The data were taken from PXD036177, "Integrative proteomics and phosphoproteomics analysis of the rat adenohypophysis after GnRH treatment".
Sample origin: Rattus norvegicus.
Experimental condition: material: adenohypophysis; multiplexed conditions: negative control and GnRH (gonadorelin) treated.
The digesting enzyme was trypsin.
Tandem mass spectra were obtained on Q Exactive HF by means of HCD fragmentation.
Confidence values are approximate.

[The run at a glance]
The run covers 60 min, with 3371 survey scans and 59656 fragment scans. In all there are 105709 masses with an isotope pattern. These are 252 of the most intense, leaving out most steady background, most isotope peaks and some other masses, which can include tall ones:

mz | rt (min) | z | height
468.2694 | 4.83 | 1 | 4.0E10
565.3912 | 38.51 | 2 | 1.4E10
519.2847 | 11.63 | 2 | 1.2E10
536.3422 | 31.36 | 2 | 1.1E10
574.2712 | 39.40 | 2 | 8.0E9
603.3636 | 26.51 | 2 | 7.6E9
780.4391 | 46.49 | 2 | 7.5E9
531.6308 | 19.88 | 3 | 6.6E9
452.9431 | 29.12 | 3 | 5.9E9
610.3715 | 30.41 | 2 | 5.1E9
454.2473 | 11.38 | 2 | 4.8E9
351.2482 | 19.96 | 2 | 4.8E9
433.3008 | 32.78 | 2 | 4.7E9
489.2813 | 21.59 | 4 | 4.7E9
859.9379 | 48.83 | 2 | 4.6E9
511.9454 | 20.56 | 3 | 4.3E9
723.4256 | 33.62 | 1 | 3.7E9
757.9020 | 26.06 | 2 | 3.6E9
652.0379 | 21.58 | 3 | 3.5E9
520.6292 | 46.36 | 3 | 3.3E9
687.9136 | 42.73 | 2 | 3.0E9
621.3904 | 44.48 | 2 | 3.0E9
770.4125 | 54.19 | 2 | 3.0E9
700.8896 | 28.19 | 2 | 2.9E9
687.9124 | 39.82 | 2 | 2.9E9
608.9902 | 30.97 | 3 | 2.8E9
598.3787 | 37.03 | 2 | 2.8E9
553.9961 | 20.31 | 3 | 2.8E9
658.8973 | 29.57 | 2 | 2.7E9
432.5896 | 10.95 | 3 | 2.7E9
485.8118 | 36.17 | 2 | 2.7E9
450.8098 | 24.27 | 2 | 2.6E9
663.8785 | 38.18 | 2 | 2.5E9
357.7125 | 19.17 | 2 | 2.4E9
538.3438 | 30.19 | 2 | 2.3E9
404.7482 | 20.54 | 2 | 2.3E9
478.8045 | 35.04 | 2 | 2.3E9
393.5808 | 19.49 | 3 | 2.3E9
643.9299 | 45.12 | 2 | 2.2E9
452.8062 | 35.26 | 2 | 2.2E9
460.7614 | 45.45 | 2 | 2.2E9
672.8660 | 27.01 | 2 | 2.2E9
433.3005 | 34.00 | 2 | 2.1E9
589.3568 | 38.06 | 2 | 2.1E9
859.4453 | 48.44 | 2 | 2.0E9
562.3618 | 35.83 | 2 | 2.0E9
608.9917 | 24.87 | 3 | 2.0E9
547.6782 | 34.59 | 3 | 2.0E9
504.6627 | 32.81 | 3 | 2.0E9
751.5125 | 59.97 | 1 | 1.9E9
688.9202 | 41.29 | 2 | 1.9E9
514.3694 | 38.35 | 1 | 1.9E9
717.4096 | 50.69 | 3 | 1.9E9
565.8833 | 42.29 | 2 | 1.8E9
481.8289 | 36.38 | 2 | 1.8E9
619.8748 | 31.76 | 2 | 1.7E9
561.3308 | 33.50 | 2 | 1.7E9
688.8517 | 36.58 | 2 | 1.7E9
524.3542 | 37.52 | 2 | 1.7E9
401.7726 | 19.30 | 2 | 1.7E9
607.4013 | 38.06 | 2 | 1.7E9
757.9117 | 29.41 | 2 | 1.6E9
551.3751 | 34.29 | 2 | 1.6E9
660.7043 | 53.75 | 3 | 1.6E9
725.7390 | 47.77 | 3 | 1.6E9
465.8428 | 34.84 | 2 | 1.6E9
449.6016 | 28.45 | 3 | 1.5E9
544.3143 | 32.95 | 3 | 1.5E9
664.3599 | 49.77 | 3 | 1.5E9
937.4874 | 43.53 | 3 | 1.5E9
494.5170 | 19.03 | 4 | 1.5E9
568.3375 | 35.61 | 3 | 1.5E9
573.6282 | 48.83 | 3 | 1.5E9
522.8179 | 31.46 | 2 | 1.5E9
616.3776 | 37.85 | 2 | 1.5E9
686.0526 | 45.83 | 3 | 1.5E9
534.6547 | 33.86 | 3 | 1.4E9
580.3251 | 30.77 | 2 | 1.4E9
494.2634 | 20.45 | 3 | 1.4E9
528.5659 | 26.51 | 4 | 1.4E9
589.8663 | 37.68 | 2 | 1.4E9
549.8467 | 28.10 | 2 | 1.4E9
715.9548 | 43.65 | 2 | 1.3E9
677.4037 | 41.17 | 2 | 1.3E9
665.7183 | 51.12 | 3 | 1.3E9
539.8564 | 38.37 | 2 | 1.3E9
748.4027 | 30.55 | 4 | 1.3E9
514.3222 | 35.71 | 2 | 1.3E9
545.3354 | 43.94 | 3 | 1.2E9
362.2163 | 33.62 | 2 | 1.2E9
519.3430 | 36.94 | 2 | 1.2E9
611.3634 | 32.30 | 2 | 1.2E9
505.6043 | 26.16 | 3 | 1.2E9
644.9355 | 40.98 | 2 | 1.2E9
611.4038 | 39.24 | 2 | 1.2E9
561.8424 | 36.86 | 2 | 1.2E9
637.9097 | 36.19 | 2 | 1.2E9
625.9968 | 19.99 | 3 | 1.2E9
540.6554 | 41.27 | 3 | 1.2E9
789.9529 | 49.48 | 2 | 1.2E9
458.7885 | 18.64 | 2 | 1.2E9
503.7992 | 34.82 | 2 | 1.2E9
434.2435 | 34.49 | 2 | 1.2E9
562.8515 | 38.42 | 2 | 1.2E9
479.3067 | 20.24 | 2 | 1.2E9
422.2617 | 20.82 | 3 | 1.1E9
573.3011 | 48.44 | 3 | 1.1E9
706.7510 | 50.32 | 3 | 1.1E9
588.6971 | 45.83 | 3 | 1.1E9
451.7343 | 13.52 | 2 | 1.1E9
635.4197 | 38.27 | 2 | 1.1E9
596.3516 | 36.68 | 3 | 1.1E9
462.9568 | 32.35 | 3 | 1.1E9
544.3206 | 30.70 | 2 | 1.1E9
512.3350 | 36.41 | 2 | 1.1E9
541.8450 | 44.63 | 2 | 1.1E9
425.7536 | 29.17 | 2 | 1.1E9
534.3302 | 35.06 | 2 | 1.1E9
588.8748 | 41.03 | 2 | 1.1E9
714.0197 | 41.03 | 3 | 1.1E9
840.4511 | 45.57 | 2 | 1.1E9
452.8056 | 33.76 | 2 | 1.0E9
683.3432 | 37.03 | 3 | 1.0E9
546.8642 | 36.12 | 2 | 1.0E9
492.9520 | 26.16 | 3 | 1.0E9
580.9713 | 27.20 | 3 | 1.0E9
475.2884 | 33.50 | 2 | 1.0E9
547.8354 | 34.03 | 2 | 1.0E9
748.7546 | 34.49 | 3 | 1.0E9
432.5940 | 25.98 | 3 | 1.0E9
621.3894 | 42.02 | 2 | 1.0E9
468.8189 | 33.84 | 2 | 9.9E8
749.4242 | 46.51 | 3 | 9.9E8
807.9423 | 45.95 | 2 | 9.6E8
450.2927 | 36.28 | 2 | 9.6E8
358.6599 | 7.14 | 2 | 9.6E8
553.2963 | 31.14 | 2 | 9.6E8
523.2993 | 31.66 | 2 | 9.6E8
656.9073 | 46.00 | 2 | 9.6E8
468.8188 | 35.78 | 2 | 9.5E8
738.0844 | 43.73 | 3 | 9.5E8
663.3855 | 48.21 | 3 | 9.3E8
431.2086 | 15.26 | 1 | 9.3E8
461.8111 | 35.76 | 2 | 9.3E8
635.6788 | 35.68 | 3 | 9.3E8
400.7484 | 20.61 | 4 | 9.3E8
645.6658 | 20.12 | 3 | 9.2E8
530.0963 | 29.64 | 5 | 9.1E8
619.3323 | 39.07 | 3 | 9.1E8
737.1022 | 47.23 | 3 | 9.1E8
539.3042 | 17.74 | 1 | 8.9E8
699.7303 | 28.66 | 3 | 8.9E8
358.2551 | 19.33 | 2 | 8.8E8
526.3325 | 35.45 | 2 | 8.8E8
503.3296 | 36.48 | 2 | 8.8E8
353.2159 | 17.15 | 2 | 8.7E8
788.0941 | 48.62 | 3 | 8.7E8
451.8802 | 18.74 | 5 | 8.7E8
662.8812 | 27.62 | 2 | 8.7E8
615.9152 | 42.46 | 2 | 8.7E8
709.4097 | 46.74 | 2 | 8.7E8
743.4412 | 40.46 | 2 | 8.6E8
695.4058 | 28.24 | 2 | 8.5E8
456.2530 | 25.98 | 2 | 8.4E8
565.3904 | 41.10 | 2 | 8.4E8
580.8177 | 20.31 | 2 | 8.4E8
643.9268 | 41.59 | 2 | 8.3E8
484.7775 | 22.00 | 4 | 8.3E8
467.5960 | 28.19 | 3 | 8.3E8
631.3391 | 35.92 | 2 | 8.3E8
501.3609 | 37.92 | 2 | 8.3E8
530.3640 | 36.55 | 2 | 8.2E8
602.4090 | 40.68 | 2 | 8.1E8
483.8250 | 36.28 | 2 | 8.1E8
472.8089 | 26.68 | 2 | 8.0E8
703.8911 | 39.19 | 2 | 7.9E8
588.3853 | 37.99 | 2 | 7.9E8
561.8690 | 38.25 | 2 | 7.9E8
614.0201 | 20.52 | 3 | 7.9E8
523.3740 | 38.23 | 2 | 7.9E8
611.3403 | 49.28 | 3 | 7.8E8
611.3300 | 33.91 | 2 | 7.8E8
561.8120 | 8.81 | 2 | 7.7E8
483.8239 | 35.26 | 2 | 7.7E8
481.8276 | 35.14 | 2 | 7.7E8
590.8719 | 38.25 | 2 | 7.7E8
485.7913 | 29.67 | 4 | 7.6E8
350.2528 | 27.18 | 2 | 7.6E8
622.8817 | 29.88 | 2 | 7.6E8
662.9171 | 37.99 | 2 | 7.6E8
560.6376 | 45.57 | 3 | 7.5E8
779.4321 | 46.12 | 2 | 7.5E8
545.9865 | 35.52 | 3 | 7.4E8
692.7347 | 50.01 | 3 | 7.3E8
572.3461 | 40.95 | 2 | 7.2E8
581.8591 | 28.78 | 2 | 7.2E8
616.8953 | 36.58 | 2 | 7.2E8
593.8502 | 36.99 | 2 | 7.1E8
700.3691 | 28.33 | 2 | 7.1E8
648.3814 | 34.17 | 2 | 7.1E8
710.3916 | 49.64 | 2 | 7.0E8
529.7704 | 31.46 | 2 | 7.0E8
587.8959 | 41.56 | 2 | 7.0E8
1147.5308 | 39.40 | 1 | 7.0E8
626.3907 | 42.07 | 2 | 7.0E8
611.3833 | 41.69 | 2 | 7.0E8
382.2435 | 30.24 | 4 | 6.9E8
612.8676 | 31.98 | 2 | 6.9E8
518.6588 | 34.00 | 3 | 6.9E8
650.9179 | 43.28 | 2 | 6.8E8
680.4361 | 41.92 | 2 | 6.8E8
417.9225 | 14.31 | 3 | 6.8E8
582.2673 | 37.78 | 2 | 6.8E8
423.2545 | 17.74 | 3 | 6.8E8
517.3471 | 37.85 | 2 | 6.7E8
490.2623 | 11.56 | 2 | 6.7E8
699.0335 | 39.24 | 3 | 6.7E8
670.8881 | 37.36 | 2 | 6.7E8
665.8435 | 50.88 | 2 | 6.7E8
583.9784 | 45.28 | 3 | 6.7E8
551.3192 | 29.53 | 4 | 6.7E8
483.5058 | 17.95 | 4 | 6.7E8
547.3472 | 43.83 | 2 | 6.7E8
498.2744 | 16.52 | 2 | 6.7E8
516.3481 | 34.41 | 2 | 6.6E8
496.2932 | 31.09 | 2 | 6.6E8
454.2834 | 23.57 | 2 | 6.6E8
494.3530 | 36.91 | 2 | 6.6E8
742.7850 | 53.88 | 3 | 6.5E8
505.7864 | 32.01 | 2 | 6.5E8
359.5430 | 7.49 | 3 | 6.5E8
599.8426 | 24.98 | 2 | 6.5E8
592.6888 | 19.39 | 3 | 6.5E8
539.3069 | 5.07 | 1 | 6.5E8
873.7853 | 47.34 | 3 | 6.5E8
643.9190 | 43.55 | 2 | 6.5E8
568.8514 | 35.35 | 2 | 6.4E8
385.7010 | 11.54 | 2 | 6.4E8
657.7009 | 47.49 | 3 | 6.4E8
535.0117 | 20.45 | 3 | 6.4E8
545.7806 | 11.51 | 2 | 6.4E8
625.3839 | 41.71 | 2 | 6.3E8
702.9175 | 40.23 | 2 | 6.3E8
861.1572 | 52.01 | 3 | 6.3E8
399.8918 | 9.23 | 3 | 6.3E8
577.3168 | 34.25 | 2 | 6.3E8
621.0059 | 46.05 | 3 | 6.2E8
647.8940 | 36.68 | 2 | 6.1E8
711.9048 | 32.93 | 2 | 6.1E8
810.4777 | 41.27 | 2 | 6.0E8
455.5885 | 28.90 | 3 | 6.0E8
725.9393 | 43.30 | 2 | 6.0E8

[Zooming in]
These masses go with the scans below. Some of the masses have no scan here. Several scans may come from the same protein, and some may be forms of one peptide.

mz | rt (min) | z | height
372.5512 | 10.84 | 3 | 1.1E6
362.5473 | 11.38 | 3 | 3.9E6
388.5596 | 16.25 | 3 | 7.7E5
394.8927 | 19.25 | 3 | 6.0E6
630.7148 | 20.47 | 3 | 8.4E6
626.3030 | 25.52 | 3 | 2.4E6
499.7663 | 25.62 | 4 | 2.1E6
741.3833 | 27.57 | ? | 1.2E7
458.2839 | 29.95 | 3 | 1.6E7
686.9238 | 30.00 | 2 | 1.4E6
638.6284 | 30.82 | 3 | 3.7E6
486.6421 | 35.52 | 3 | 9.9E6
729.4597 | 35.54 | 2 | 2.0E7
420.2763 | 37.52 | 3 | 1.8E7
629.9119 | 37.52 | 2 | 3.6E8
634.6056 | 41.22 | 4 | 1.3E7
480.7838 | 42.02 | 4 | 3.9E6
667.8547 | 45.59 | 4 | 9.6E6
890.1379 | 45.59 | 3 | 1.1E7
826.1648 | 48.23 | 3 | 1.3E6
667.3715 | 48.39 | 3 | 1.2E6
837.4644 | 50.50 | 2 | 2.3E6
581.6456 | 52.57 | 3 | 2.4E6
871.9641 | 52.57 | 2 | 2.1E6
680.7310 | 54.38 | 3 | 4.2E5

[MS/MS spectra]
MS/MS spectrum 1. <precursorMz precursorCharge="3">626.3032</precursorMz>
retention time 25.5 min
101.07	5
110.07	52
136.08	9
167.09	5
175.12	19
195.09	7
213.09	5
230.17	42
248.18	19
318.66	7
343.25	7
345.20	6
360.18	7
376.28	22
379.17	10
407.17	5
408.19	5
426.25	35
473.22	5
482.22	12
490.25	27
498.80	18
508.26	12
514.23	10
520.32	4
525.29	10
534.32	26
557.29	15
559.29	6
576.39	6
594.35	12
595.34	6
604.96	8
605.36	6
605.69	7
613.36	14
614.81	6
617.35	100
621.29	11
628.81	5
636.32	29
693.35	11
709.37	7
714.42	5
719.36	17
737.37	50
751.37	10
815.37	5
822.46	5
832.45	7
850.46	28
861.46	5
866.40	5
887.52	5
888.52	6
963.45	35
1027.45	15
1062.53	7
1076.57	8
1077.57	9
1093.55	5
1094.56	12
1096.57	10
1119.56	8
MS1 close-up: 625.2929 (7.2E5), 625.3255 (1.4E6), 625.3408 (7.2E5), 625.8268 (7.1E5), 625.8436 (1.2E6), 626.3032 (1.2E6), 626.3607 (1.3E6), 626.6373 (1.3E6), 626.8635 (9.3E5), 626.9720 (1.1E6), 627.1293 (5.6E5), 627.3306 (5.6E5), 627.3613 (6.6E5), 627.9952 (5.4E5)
Candidate: (tmt)-DYQTLPDGHMPAM(ox)R, 99%
Protein: Actin-binding LIM protein 1 (Ablim1, A0A8I5Y6A1)
Ions assigned: immonium Q at 101.07 | immonium H at 110.07 | immonium Y at 136.08 | y1+ at 175.12 | tag ion at 230.17 | b1+ at 345.20 | int(PDGH) at 407.17 | y7++ at 408.19 | y4-CH4SO+ at 426.25 | y4-NH3+ at 473.22 | y9-CH4SO++ at 482.22 | y4+ at 490.25 | b2+ at 508.26 | y9++ at 514.23 | y5-CH4SO+ at 557.29 | y5+ at 621.29 | b9++ at 628.81 | b3+ at 636.32 | a4+ at 709.37 | b4-H2O+ at 719.36 | b4+ at 737.37 | y7-CH4SO+ at 751.37 | a5+ at 822.46 | b5-H2O+ at 832.45 | b5+ at 850.46 | y8-CH4SO+ at 866.40 | y9-CH4SO+ at 963.45 | y9+ at 1027.45 | b7+ at 1062.53 | b8+ at 1119.56

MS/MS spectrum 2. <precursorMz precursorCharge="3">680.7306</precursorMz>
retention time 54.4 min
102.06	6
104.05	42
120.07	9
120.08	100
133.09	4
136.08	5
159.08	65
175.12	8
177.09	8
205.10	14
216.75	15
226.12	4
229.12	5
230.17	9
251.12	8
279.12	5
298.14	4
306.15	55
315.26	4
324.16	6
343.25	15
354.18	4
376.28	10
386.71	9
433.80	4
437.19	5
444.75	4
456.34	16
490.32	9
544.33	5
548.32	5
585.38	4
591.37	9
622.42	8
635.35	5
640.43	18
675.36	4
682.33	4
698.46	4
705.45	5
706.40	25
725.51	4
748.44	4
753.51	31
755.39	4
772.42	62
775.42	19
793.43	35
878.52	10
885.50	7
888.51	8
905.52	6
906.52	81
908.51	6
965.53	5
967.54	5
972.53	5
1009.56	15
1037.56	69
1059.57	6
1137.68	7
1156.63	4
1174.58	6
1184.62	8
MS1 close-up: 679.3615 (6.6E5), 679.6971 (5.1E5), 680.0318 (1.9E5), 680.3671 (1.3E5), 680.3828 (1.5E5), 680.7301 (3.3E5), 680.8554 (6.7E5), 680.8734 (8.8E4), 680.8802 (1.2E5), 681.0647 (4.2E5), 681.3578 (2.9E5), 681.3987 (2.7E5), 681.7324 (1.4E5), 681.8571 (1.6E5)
Candidate: (tmt)-IIPSILDSSLPQQMLR, 99%
Protein: Uncharacterized protein RGD1309263_predicted (Tmco6, A6J328)
Ions assigned: immonium M at 104.05 | y1+ at 175.12 | tag ion at 230.17 | a1+ at 315.26 | b1+ at 343.25 | int(PQQ) at 354.18 | y6++ at 386.71 | b2+ at 456.34 | b4-H2O+ at 622.42 | b4+ at 640.43 | y5+ at 675.36 | a5+ at 725.51 | b5+ at 753.51 | y6-NH3+ at 755.39 | y6+ at 772.42 | y7+ at 885.50 | y8+ at 972.53 | y9+ at 1059.57 | b9-H2O+ at 1137.68 | y10+ at 1174.58

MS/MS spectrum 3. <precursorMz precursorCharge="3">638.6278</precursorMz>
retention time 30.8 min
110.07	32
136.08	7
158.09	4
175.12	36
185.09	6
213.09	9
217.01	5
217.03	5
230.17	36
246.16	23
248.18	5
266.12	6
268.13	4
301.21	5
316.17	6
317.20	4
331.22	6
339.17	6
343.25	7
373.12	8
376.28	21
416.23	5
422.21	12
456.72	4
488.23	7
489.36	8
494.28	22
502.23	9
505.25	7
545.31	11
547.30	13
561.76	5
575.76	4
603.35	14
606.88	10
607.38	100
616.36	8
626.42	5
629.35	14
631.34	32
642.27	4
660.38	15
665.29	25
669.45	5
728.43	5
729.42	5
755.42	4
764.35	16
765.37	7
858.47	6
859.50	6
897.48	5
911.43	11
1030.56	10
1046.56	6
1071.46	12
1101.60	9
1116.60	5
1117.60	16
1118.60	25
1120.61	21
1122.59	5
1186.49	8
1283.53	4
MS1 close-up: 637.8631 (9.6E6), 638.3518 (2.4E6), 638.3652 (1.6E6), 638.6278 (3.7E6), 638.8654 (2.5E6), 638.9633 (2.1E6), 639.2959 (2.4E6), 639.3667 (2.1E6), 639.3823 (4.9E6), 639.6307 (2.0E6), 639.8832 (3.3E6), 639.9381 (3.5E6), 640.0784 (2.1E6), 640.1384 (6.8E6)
Candidate: (tmt)-TYHPDC(cam)FVC(cam)AVC(cam)R, 99%
Protein: Actin binding LIM protein family, member 2 (Ablim2, A0A8I6ABD5)
Ions assigned: immonium H at 110.07 | immonium Y at 136.08 | y1-NH3+ at 158.09 | y1+ at 175.12 | tag ion at 230.17 | b3++ at 316.17 | b1+ at 331.22 | int(PDC(cam)) at 373.12 | b5++ at 422.21 | y4-NH3+ at 488.23 | b2+ at 494.28 | b6++ at 502.23 | y4+ at 505.25 | b7++ at 575.76 | a3+ at 603.35 | b3+ at 631.34 | y10++ at 642.27 | y5+ at 665.29 | y6+ at 764.35 | y7+ at 911.43 | y8+ at 1071.46 | y9+ at 1186.49 | y10+ at 1283.53

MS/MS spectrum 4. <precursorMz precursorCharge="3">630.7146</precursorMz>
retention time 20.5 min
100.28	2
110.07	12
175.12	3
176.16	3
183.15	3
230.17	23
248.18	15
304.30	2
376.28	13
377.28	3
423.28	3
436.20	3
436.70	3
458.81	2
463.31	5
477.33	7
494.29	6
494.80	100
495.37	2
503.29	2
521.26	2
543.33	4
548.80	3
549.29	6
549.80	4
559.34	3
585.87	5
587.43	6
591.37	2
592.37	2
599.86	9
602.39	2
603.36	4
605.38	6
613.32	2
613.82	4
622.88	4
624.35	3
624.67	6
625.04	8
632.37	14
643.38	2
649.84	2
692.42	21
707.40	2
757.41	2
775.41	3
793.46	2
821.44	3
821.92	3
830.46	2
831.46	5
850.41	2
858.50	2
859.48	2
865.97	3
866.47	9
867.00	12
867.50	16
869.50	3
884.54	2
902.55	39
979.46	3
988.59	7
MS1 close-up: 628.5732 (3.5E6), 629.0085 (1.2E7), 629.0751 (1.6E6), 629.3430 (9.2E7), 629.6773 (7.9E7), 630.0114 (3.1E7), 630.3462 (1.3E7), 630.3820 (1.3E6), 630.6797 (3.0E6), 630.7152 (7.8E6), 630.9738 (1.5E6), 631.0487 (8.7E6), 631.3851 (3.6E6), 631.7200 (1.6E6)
Candidate: (tmt)-K(tmt)QGTDPISQTK(tmt), 99%
Protein: Kinesin light chain 4 (Klc4, Q5PQM2)
Ions assigned: tag ion at 230.17 | y1+ at 376.28 | y2+ at 477.33 | b5++ at 494.80 | b6++ at 543.33 | b1+ at 587.43 | b7++ at 599.86 | y3+ at 605.38 | prec-NH3+++ at 625.04 | b8++ at 643.38 | y4+ at 692.42 | b9++ at 707.40 | y6-H2O+ at 884.54 | y6+ at 902.55 | b5+ at 988.59

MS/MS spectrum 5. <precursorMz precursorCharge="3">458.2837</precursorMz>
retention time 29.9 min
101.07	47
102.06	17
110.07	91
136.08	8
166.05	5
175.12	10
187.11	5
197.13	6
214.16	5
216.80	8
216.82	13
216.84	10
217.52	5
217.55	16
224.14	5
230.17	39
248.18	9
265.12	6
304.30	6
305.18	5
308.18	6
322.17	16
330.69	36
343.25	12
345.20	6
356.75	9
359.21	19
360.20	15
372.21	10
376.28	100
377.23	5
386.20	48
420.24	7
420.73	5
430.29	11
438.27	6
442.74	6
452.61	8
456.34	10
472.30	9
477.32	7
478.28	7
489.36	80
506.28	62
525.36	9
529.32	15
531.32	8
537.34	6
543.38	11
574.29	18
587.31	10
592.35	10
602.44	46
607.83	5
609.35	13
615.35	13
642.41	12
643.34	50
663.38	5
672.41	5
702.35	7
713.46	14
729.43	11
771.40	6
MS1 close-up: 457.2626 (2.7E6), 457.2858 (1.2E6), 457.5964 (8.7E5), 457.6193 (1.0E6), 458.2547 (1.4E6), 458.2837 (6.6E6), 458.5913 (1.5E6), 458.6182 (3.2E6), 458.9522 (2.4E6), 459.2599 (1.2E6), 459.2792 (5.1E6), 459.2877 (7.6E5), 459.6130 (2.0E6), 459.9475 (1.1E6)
Candidate: (tmt)-FEHQLIK(tmt), 99%
Protein: General transcription factor IIIC subunit 4 (Gtf3c4, A0A8I6AGY8)
Ions assigned: immonium Q at 101.07 | immonium E at 102.06 | immonium H at 110.07 | tag ion at 230.17 | b3++ at 322.17 | y1+ at 376.28 | b4++ at 386.20 | b5++ at 442.74 | prec-NH3+++ at 452.61 | a2+ at 478.28 | y2+ at 489.36 | b2+ at 506.28 | y3+ at 602.44 | a3+ at 615.35 | b3+ at 643.34 | b4+ at 771.40

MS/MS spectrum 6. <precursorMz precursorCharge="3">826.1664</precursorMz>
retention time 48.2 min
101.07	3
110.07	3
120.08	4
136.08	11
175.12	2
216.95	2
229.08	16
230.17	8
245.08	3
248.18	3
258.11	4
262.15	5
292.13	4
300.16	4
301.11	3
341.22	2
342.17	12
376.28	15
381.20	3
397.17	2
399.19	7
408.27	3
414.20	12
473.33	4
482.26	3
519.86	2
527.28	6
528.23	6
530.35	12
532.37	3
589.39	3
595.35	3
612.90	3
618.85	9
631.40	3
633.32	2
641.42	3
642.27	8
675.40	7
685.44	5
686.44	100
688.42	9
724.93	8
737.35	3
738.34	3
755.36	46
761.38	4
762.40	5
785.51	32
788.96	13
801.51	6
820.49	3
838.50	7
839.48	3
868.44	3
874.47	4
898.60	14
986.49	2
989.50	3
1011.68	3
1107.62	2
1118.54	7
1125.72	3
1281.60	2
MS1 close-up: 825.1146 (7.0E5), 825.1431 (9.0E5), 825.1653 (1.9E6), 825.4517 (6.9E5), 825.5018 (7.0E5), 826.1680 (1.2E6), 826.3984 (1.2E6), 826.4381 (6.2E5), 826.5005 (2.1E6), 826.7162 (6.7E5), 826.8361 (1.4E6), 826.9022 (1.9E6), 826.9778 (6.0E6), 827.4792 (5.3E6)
Candidate: (tmt)-K(tmt)YNSLGDLVQVLGTPGK(tmt), 98%
Protein: NHL repeat-containing protein 3 (Nhlrc3, A6JV97)
Ions assigned: immonium Q at 101.07 | immonium Y at 136.08 | tag ion at 230.17 | int(LVQ) at 341.22 | y1+ at 376.28 | y3+ at 530.35 | b7++ at 618.85 | y4+ at 631.40 | b8++ at 675.40 | y5+ at 688.42 | b9++ at 724.93 | b10++ at 788.96 | y6+ at 801.51 | prec-NH3+++ at 820.49 | b11++ at 838.50

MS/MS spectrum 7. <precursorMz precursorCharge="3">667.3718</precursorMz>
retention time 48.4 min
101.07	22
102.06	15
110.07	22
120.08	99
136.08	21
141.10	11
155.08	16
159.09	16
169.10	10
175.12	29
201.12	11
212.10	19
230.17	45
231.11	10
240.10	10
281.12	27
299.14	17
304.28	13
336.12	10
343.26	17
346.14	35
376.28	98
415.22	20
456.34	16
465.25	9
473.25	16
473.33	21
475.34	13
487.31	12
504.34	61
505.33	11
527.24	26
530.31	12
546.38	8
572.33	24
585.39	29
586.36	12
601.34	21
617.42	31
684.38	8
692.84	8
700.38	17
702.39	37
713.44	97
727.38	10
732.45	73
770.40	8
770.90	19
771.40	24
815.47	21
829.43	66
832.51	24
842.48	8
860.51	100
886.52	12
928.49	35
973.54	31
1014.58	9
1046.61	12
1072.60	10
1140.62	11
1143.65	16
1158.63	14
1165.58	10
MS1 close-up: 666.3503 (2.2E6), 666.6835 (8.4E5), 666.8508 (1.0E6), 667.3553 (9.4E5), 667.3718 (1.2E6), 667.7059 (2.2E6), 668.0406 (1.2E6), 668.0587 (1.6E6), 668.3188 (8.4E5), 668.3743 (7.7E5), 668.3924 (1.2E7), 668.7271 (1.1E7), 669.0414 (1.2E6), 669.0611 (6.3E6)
Candidate: (tmt)-ENLNEVVSALTAQQVR, 99%
Protein: LysM and putative peptidoglycan-binding domain-containing protein 3 (Lysmd3, Q5M836)
Ions assigned: immonium Q at 101.07 | immonium E at 102.06 | y1+ at 175.12 | tag ion at 230.17 | b2+ at 473.25 | y4+ at 530.31 | y5+ at 601.34 | y6-H2O+ at 684.38 | b4+ at 700.38 | y6+ at 702.39 | y7+ at 815.47 | b5+ at 829.43 | y8+ at 886.52 | b6+ at 928.49 | y9+ at 973.54 | y10+ at 1072.60

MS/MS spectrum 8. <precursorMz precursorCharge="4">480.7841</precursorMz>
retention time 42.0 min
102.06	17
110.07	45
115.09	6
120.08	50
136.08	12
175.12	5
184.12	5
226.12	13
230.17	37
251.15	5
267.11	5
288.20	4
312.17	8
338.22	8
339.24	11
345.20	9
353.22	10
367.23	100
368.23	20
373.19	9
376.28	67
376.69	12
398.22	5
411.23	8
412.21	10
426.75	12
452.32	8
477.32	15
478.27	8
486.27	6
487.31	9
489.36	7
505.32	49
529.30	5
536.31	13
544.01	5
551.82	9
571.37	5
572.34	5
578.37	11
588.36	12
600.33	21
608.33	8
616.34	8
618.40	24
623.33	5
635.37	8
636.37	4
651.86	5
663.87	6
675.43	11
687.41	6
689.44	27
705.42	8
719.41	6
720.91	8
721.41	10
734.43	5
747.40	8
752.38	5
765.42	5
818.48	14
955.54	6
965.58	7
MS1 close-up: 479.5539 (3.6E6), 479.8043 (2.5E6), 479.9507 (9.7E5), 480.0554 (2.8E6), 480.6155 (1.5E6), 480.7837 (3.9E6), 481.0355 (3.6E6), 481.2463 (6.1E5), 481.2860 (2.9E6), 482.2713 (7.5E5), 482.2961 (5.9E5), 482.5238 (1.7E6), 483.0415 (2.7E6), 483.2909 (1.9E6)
Candidate: (tmt)-HIPQFLHEALEK(tmt), 99%
Protein: General transcription factor IIIC subunit 4 (Gtf3c4, A0A8I6AGY8)
Ions assigned: immonium E at 102.06 | immonium H at 110.07 | immonium F at 120.08 | b1++ at 184.12 | int(PQ) at 226.12 | tag ion at 230.17 | int(LH) at 251.15 | int(HE) at 267.11 | a1+ at 339.24 | b4++ at 353.22 | b1+ at 367.23 | int(PQF) at 373.19 | y1+ at 376.28 | b8+++ at 411.23 | b5++ at 426.75 | a2+ at 452.32 | int(IPQF) at 486.27 | y2-H2O+ at 487.31 | y2+ at 505.32 | b7++ at 551.82 | b8++ at 616.34 | int(PQFLH) at 623.33 | b9++ at 651.86 | y4+ at 689.44 | y10++ at 720.91 | y10++ isotope at 721.41 | int(PQFLHE) at 752.38 | y5+ at 818.48 | y6+ at 955.54 | b6+ at 965.58

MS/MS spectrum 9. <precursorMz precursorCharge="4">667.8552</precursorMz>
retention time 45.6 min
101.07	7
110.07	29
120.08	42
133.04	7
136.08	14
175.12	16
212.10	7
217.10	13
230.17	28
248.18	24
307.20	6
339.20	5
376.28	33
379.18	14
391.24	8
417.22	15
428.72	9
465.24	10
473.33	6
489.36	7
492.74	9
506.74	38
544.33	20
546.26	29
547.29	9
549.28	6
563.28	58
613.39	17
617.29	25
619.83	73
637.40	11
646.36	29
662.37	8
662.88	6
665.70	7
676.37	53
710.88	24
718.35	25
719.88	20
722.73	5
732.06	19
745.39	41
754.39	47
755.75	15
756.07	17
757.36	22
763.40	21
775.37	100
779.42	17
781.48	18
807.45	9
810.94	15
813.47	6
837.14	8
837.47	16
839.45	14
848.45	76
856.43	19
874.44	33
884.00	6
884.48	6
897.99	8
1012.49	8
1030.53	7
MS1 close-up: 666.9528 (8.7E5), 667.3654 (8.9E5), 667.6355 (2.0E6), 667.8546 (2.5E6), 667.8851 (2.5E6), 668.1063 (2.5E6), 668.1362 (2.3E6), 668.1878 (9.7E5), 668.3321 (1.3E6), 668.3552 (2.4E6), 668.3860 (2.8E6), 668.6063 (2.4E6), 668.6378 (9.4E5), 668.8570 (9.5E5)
Candidate: (tmt)-STEPC(cam)AHLLISSIGVVGTAEQNR, 99%
Protein: D-dopachrome decarboxylase (Ddt, P80254)
Ions assigned: immonium Q at 101.07 | immonium H at 110.07 | immonium C(cam) at 133.04 | y1+ at 175.12 | tag ion at 230.17 | y7-H2O++ at 379.18 | y3+ at 417.22 | y8-H2O++ at 428.72 | b7++ at 506.74 | y4+ at 546.26 | b3+ at 547.29 | b8++ at 563.28 | b9++ at 619.83 | b10++ at 676.37 | b11-H2O++ at 710.88 | y6+ at 718.35 | b11++ at 719.88 | b12-H2O++ at 754.39 | y7-H2O+ at 757.36 | b12++ at 763.40 | y7+ at 775.37 | b13-H2O++ at 810.94 | b14-H2O++ at 839.45 | b14++ at 848.45 | y8-H2O+ at 856.43 | y8+ at 874.44 | b15++ at 897.99 | y10+ at 1030.53

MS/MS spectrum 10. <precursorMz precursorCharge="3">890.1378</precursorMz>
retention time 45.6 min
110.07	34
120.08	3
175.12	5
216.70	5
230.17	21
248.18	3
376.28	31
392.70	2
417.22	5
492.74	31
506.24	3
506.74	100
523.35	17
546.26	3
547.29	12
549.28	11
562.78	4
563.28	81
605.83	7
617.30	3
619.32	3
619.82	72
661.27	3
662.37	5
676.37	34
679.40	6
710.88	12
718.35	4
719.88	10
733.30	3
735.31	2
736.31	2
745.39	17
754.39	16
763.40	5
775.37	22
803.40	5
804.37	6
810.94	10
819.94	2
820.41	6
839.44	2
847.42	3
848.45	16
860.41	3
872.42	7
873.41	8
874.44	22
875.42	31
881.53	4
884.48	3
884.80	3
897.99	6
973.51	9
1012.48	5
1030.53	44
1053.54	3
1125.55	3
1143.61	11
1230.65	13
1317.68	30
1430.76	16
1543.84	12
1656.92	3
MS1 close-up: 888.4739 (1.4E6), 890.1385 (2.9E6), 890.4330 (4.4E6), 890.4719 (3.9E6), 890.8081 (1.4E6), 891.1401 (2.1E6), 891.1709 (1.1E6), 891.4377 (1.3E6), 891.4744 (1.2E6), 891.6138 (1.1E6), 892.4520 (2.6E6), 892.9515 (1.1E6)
Same neutral mass as scan 9, at another charge and at about the same time. Recurring here: scan 9's b15++, y1+, y3+, y4+, y6+, y7+, y8+ and y10+.
Candidate: (tmt)-STEPC(cam)AHLLISSIGVVGTAEQNR, 99%
Protein: D-dopachrome decarboxylase (Ddt, P80254)
Ions assigned: immonium H at 110.07 | y1+ at 175.12 | tag ion at 230.17 | y3+ at 417.22 | b7++ at 506.74 | y4+ at 546.26 | b3+ at 547.29 | b8++ at 563.28 | y5+ at 617.30 | b9++ at 619.82 | b10++ at 676.37 | b11-H2O++ at 710.88 | y6+ at 718.35 | b11++ at 719.88 | b12-H2O++ at 754.39 | b12++ at 763.40 | y7+ at 775.37 | b5+ at 804.37 | b13-H2O++ at 810.94 | b13++ at 819.94 | b14-H2O++ at 839.44 | a6+ at 847.42 | b14++ at 848.45 | y8+ at 874.44 | b6+ at 875.42 | b15++ at 897.99 | y9+ at 973.51 | b7+ at 1012.48 | y10+ at 1030.53 | b8+ at 1125.55 | y11+ at 1143.61 | y12+ at 1230.65 | y13+ at 1317.68 | y14+ at 1430.76 | y15+ at 1543.84 | y16+ at 1656.92

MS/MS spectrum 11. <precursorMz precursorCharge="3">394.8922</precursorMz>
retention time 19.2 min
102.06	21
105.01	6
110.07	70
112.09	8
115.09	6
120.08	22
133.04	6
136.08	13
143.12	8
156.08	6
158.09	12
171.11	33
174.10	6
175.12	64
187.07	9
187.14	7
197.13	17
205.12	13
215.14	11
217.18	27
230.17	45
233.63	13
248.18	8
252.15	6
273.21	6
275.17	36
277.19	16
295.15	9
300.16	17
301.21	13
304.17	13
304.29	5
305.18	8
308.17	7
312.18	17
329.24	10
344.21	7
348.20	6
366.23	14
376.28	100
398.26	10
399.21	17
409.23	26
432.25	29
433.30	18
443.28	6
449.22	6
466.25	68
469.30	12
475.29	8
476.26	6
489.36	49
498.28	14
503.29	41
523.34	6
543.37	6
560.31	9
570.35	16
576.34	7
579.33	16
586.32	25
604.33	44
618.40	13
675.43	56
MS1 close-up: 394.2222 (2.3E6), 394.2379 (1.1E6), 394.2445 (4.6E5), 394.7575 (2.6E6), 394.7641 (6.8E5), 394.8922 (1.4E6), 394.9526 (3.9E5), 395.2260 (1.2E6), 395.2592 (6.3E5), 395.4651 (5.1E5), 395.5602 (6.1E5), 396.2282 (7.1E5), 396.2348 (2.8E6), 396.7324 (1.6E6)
Candidate: (tmt)-AMATLGPHR, 99%
Protein: Breast cancer metastasis-suppressor 1-like (Predicted), isoform CRA_b (Brms1l, B1WC78)
Ions assigned: immonium H at 110.07 | immonium R-NH3 at 112.09 | y1-NH3+ at 158.09 | y1+ at 175.12 | y3++ at 205.12 | tag ion at 230.17 | y4++ at 233.63 | a1+ at 273.21 | y2-NH3+ at 295.15 | b1+ at 301.21 | y2+ at 312.18 | y3+ at 409.23 | b2+ at 432.25 | y4-NH3+ at 449.22 | y4+ at 466.25 | a3+ at 475.29 | b3+ at 503.29 | a4+ at 576.34 | y5+ at 579.33 | b4-H2O+ at 586.32 | b4+ at 604.33

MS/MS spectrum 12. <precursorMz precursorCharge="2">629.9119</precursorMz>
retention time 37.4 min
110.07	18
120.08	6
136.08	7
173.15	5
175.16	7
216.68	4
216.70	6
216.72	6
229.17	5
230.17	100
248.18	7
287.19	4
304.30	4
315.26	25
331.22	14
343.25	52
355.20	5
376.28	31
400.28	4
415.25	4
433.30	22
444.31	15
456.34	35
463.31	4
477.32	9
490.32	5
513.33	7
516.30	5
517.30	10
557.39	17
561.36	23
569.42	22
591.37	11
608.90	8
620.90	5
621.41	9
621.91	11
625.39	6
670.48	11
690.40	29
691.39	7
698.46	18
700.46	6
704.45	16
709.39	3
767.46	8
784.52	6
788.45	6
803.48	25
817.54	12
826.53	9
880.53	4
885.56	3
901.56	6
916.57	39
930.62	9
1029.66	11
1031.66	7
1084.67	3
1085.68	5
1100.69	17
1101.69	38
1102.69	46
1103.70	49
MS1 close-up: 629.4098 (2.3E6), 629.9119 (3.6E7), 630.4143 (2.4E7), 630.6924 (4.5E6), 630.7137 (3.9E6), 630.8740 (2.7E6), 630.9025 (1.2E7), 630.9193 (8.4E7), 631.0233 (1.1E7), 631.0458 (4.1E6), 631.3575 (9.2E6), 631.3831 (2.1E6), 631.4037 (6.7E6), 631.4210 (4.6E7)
Candidate: (tmt)-LLIEQGK(tmt), 60%; else (tmt)-LLEIQGK(tmt), 15%; else another sequence or form, 25%
Ions assigned, assuming the first: tag ion at 230.17 | a1+ at 315.26 | b1+ at 343.25 | y1+ at 376.28 | y2+ at 433.30 | b2+ at 456.34 | y3+ at 561.36 | b3+ at 569.42 | prec-H2O++ at 620.90 | a4+ at 670.48 | y4+ at 690.40 | b4+ at 698.46 | y5+ at 803.48 | b5+ at 826.53 | y6+ at 916.57

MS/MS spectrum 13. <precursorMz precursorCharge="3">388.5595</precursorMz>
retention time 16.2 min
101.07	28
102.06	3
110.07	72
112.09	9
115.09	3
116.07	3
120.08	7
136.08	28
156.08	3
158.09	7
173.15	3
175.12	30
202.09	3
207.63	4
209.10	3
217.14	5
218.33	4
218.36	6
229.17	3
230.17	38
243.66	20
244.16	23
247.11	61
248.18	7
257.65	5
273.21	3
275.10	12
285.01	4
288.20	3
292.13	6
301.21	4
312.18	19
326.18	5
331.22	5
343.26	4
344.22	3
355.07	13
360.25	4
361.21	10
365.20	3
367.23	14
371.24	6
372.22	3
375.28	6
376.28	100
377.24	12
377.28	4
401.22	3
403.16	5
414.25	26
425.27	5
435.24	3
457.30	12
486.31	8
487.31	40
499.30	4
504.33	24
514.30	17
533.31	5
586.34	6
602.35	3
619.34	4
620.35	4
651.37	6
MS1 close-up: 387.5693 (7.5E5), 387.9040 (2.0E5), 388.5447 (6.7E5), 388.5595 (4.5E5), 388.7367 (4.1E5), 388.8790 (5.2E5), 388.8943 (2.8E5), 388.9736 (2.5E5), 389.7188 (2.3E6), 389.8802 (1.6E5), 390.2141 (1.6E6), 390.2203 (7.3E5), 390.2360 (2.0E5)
Candidate: (tmt)-HFHVPAAR, 30%; else another sequence or form, 70%
Protein: Actin binding LIM protein family, member 2 (Ablim2, A0A8I6ABD5), if the peptide is right
Ions assigned: immonium H at 110.07 | immonium R-NH3 at 112.09 | immonium F at 120.08 | y1-NH3+ at 158.09 | y1+ at 175.12 | y4++ at 207.63 | tag ion at 230.17 | b2++ at 257.65 | b3++ at 326.18 | b1+ at 367.23 | y4+ at 414.25 | a2+ at 486.31 | b2+ at 514.30 | b3+ at 651.37

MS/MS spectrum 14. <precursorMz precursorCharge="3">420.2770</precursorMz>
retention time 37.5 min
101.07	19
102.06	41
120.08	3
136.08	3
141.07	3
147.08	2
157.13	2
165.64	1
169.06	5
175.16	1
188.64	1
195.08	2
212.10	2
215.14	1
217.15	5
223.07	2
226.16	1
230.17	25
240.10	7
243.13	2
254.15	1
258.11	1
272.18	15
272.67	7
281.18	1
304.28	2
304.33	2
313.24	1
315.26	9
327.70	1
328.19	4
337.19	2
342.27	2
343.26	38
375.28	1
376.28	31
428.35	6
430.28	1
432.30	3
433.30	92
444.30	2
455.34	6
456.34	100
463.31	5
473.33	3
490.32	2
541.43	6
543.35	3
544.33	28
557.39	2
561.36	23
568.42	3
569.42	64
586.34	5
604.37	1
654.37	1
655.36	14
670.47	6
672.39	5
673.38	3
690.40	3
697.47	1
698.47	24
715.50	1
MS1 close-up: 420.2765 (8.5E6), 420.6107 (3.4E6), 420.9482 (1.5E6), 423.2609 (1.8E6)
Candidate: (tmt)-LLIEQGK(tmt), 70%; else (tmt)-LLEIQGK(tmt), 5%; else another sequence or form, 25%
Ions assigned, assuming the first: immonium Q at 101.07 | immonium E at 102.06 | y1++ at 188.64 | int(IE-CO) at 215.14 | y2++ at 217.15 | tag ion at 230.17 | int(EQ-H2O) at 240.10 | int(IE) at 243.13 | int(EQ) at 258.11 | y3-NH3++ at 272.67 | y3++ at 281.18 | a1+ at 315.26 | y4-NH3++ at 337.19 | b1+ at 343.26 | y1+ at 376.28 | a2+ at 428.35 | y2+ at 433.30 | b2+ at 456.34 | a3+ at 541.43 | y3-H2O+ at 543.35 | y3-NH3+ at 544.33 | y3+ at 561.36 | b3+ at 569.42 | a4+ at 670.47 | y4-H2O+ at 672.39 | y4-NH3+ at 673.38 | y4+ at 690.40 | b4+ at 698.47

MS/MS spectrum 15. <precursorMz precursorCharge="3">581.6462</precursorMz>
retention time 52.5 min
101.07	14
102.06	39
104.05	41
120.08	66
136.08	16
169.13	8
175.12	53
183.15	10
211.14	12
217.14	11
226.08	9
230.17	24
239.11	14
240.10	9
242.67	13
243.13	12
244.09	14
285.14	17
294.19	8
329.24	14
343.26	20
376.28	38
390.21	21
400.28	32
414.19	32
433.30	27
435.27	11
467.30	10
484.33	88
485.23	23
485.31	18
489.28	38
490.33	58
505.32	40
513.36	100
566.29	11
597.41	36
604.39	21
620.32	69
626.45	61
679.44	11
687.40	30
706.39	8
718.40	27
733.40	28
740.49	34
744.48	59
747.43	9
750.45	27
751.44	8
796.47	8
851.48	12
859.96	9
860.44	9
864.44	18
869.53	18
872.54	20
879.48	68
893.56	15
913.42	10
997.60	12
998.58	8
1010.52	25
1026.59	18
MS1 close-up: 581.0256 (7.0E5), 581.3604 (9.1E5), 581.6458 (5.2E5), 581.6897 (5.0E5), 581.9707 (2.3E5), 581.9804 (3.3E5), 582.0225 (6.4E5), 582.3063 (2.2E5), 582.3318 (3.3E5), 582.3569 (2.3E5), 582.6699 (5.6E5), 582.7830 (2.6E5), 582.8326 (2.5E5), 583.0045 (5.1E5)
Candidate: (tmt)-IFPYEMLMVTNR, 99%
Protein: Actin-binding LIM protein 1 (Ablim1, A0A8I5Y6A1)
Ions assigned: immonium E at 102.06 | immonium M at 104.05 | immonium F at 120.08 | immonium Y at 136.08 | y1+ at 175.12 | tag ion at 230.17 | b1+ at 343.26 | y3+ at 390.21 | y4+ at 489.28 | b2+ at 490.33 | y5+ at 620.32 | y6+ at 733.40 | b4+ at 750.45 | a5+ at 851.48 | y7+ at 864.44 | b5+ at 879.48 | b6+ at 1010.52

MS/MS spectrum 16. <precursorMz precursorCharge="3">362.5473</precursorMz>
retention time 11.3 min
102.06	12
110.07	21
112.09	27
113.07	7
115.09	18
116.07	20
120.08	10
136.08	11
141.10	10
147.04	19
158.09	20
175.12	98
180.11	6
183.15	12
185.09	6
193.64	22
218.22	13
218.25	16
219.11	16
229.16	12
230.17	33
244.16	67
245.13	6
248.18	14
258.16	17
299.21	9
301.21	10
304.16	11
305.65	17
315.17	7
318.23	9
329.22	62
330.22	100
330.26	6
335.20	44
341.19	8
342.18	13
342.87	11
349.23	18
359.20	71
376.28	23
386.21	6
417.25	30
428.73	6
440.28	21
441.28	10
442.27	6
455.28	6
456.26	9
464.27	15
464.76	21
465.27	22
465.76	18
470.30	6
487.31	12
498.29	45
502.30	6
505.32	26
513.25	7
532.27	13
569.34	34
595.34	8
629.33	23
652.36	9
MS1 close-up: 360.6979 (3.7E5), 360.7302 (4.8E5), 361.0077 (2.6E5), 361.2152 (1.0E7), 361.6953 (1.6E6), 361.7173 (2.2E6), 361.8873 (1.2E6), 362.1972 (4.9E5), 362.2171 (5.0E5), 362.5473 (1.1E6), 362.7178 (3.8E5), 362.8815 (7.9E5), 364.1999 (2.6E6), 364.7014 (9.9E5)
Candidate: (tmt)-ARPDLER, 99%
Protein: Sterile alpha motif domain containing 1 (Samd1, A0A8I6AKG2)
Ions assigned: immonium E at 102.06 | immonium R-NH3 at 112.09 | y1-NH3+ at 158.09 | y1+ at 175.12 | b2++ at 229.16 | tag ion at 230.17 | b1+ at 301.21 | y2+ at 304.16 | y5++ at 315.17 | b4++ at 335.20 | y3+ at 417.25 | b2-NH3+ at 440.28 | b6++ at 456.26 | y4+ at 532.27 | y5+ at 629.33 | b4-NH3+ at 652.36

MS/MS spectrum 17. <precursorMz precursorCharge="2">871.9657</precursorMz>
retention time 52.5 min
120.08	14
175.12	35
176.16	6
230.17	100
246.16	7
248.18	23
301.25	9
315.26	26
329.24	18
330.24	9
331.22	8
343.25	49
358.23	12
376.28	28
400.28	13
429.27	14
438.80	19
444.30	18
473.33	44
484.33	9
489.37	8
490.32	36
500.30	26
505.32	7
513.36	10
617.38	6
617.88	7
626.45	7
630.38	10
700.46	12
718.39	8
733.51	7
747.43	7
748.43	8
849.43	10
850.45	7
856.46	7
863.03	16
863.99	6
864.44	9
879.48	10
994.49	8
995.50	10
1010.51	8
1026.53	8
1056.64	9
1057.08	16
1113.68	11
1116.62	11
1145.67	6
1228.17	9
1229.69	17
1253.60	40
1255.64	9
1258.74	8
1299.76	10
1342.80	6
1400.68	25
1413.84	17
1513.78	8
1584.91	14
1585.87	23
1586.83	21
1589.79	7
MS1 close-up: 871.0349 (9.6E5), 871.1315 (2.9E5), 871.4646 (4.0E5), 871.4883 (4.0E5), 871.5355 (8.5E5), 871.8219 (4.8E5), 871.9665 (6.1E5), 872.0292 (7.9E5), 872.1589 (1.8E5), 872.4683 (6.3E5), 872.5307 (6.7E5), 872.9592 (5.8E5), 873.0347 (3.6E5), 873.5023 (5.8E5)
The same neutral mass as scan 15, at another charge and at about the same time. Shared peaks include scan 15's b1+, b2+, b5+, y1+ and y7+.
Candidate: (tmt)-IFPYEMLMVTNR, 90%
Protein: Actin-binding LIM protein 1 (Ablim1, A0A8I5Y6A1)
Ions assigned: immonium F at 120.08 | y1+ at 175.12 | tag ion at 230.17 | a1+ at 315.26 | b1+ at 343.25 | b2+ at 490.32 | y7+ at 864.44 | b5+ at 879.48 | y10+ at 1253.60 | y11+ at 1400.68

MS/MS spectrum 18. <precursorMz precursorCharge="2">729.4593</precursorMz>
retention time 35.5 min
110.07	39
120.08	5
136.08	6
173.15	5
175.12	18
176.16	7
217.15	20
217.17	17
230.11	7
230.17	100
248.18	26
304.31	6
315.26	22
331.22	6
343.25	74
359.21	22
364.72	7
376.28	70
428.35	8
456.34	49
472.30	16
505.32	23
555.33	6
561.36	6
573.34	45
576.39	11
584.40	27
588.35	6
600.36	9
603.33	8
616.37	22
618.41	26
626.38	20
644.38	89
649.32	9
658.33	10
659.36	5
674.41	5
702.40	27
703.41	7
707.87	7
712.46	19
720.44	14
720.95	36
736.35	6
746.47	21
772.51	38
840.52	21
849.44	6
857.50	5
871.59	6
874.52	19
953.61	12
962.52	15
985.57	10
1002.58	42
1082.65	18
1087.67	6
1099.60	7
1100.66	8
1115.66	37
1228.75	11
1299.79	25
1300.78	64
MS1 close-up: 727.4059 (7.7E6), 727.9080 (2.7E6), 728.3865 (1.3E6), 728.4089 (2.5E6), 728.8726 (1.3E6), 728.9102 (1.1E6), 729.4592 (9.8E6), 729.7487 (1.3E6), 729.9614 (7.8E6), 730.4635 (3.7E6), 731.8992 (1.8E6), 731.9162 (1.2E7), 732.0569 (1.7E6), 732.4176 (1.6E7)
Candidate: (tmt)-LIQQQLEK(tmt), 99%
Protein: Signal recognition particle receptor subunit beta (Q7TP24)
Ions assigned: tag ion at 230.17 | a1+ at 315.26 | b1+ at 343.25 | y1+ at 376.28 | a2+ at 428.35 | b2+ at 456.34 | y2+ at 505.32 | b3+ at 584.40 | y3+ at 618.41 | b4+ at 712.46 | prec-NH3++ at 720.95 | y4+ at 746.47 | b5+ at 840.52 | y5-NH3+ at 857.50 | y5+ at 874.52 | b6+ at 953.61 | y6+ at 1002.58 | b7+ at 1082.65 | y7+ at 1115.66
Probably mixed in: (tmt)-SAASGVPYHSEVPVSLK(tmt) (3+), giving y3+ at 576.39 | b5+ at 603.33 | b6+ at 702.40 | y5+ at 772.51 | b8+ at 962.52

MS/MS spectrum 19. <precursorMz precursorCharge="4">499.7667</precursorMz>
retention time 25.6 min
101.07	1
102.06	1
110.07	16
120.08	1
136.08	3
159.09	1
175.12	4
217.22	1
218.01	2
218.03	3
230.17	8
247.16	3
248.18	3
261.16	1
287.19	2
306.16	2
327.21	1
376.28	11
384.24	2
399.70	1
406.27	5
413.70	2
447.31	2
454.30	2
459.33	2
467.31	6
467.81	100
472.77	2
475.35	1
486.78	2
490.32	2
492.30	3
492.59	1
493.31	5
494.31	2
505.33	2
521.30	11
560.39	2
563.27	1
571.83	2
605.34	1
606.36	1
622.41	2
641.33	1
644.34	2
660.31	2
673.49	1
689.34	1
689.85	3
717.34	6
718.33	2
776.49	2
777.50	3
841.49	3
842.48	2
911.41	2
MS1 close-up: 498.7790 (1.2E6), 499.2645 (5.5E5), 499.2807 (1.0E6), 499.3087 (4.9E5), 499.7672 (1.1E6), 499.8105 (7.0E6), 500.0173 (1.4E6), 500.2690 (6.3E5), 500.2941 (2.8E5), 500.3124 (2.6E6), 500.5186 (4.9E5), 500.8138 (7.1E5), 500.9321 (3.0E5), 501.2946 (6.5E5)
Candidate: (tmt)-GPHPPSGLLGHGPQEMR, 99%
Protein: WD repeat domain 33 (Wdr33, A0ABK0M1Z4)
Ions assigned: immonium Q at 101.07 | immonium E at 102.06 | immonium H at 110.07 | y1+ at 175.12 | tag ion at 230.17 | b3++ at 261.16 | b1+ at 287.19 | y2+ at 306.16 | b2+ at 384.24 | b8++ at 486.78 | y14+++ at 492.59 | a3+ at 493.31 | b3+ at 521.30 | y4+ at 563.27 | b10++ at 571.83 | y12++ at 641.33 | y5+ at 660.31 | y13++ at 689.85 | y6+ at 717.34 | y8+ at 911.41

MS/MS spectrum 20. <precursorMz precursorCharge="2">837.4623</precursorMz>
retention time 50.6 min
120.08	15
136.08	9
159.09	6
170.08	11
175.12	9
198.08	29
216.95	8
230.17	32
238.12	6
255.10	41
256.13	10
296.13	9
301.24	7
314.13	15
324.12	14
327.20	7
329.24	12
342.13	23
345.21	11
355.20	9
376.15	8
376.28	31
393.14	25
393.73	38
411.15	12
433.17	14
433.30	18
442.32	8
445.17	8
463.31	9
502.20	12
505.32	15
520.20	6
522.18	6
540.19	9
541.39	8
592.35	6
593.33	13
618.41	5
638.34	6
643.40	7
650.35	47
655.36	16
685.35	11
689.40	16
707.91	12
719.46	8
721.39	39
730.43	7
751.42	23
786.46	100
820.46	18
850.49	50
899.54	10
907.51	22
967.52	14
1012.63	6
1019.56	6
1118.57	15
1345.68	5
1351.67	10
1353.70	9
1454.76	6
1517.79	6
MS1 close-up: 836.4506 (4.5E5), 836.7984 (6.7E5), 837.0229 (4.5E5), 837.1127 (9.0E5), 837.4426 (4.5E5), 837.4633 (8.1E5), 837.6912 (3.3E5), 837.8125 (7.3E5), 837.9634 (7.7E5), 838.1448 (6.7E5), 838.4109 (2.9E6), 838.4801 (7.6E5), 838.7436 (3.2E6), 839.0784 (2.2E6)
Candidate: (tmt)-VLVFSEDGYFLR, 90%
Protein: NHL repeat-containing protein 3 (Nhlrc3, A6JV97)
Ions assigned: immonium F at 120.08 | immonium Y at 136.08 | y1+ at 175.12 | tag ion at 230.17 | a1+ at 301.24 | b1+ at 329.24 | b2+ at 442.32 | b3+ at 541.39 | y5+ at 655.36 | b7+ at 1019.56 | y11+ at 1345.68
Probably mixed in: (tmt)-TQLASWSDPTEETGPVAGILDTETLEK(tmt) (4+), giving y1+ at 376.28 | y2+ at 505.32 | y3+ at 618.41 | b4+ at 643.40 | y4+ at 719.46 | b5+ at 730.43 | b8+ at 1118.57

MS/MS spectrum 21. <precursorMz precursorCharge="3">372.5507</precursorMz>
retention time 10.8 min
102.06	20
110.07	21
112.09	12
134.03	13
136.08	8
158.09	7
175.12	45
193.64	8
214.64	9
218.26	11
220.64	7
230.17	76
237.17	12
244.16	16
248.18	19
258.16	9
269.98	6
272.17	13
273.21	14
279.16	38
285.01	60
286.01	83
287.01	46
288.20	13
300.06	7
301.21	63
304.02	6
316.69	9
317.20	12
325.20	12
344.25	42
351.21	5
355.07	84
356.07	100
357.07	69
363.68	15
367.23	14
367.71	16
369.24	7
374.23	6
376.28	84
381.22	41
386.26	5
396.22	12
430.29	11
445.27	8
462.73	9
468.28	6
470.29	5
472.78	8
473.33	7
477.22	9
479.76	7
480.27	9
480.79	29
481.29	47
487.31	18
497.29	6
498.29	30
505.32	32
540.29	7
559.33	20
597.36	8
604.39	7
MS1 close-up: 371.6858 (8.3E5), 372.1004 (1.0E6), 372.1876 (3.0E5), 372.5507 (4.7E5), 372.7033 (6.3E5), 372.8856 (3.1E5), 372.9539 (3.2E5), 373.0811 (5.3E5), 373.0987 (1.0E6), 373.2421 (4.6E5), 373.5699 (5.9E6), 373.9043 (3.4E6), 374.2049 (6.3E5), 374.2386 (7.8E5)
Candidate: (tmt)-SLEERPR, 90%
Protein: Neuron navigator 3 (Nav3, A0A8I6ANV3)
Ions assigned: immonium E at 102.06 | immonium R-NH3 at 112.09 | y1-NH3+ at 158.09 | y1+ at 175.12 | y3++ at 214.64 | tag ion at 230.17 | y2+ at 272.17 | y4++ at 279.16 | b1+ at 317.20 | b2+ at 430.29 | y4-NH3+ at 540.29 | b3+ at 559.33

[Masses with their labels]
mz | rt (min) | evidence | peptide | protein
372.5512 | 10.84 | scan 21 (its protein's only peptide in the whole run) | (tmt)-SLEERPR | Nav3 (rests on one peptide)
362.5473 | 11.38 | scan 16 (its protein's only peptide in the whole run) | (tmt)-ARPDLER | Samd1 (rests on one peptide)
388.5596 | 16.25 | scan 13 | (tmt)-HFHVPAAR (only a guess) | Ablim2, if the peptide is right
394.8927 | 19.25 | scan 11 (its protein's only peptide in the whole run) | (tmt)-AMATLGPHR | Brms1l (rests on one peptide)
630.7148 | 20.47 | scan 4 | (tmt)-K(tmt)QGTDPISQTK(tmt) | Klc4
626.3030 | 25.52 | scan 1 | (tmt)-DYQTLPDGHMPAM(ox)R | Ablim1
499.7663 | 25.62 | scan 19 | (tmt)-GPHPPSGLLGHGPQEMR | Wdr33
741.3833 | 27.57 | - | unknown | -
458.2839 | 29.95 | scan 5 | (tmt)-FEHQLIK(tmt) | Gtf3c4
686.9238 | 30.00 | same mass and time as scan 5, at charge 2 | (tmt)-FEHQLIK(tmt) | Gtf3c4
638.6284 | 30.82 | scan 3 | (tmt)-TYHPDC(cam)FVC(cam)AVC(cam)R | Ablim2
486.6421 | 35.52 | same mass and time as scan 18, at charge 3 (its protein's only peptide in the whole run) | (tmt)-LIQQQLEK(tmt) | Signal recognition particle receptor subunit beta (Q7TP24) (rests on one peptide)
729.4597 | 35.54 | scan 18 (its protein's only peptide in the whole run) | (tmt)-LIQQQLEK(tmt) | Signal recognition particle receptor subunit beta (Q7TP24) (rests on one peptide)
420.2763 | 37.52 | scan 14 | (tmt)-LLIEQGK(tmt) (uncertain) | -
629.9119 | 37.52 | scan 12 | (tmt)-LLIEQGK(tmt) (uncertain) | -
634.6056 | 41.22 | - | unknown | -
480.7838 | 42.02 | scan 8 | (tmt)-HIPQFLHEALEK(tmt) | Gtf3c4
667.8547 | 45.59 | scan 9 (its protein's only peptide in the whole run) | (tmt)-STEPC(cam)AHLLISSIGVVGTAEQNR | Ddt (rests on one peptide)
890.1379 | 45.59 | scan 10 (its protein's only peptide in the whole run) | (tmt)-STEPC(cam)AHLLISSIGVVGTAEQNR | Ddt (rests on one peptide)
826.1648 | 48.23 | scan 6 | (tmt)-K(tmt)YNSLGDLVQVLGTPGK(tmt) | Nhlrc3
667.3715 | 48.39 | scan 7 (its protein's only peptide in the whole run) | (tmt)-ENLNEVVSALTAQQVR | Lysmd3 (rests on one peptide)
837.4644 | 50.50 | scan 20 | (tmt)-VLVFSEDGYFLR | Nhlrc3
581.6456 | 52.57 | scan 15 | (tmt)-IFPYEMLMVTNR | Ablim1
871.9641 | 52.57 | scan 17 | (tmt)-IFPYEMLMVTNR | Ablim1
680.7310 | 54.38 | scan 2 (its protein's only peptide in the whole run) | (tmt)-IIPSILDSSLPQQMLR | Tmco6 (rests on one peptide)

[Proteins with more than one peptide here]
- Scans 1, 15 and 17: 2 peptides of Actin-binding LIM protein 1 (Ablim1, A0A8I5Y6A1). These scans cover residues 798-811 and 826-837 of its 889 residues.
- Scans 5 and 8: 2 peptides of General transcription factor IIIC subunit 4 (Gtf3c4, A0A8I6AGY8). These scans cover residues 457-463 and 548-559 of its 818 residues.
- Scans 6 and 20: 2 peptides of NHL repeat-containing protein 3 (Nhlrc3, A6JV97). These scans cover residues 126-137 and 176-192 of its 401 residues.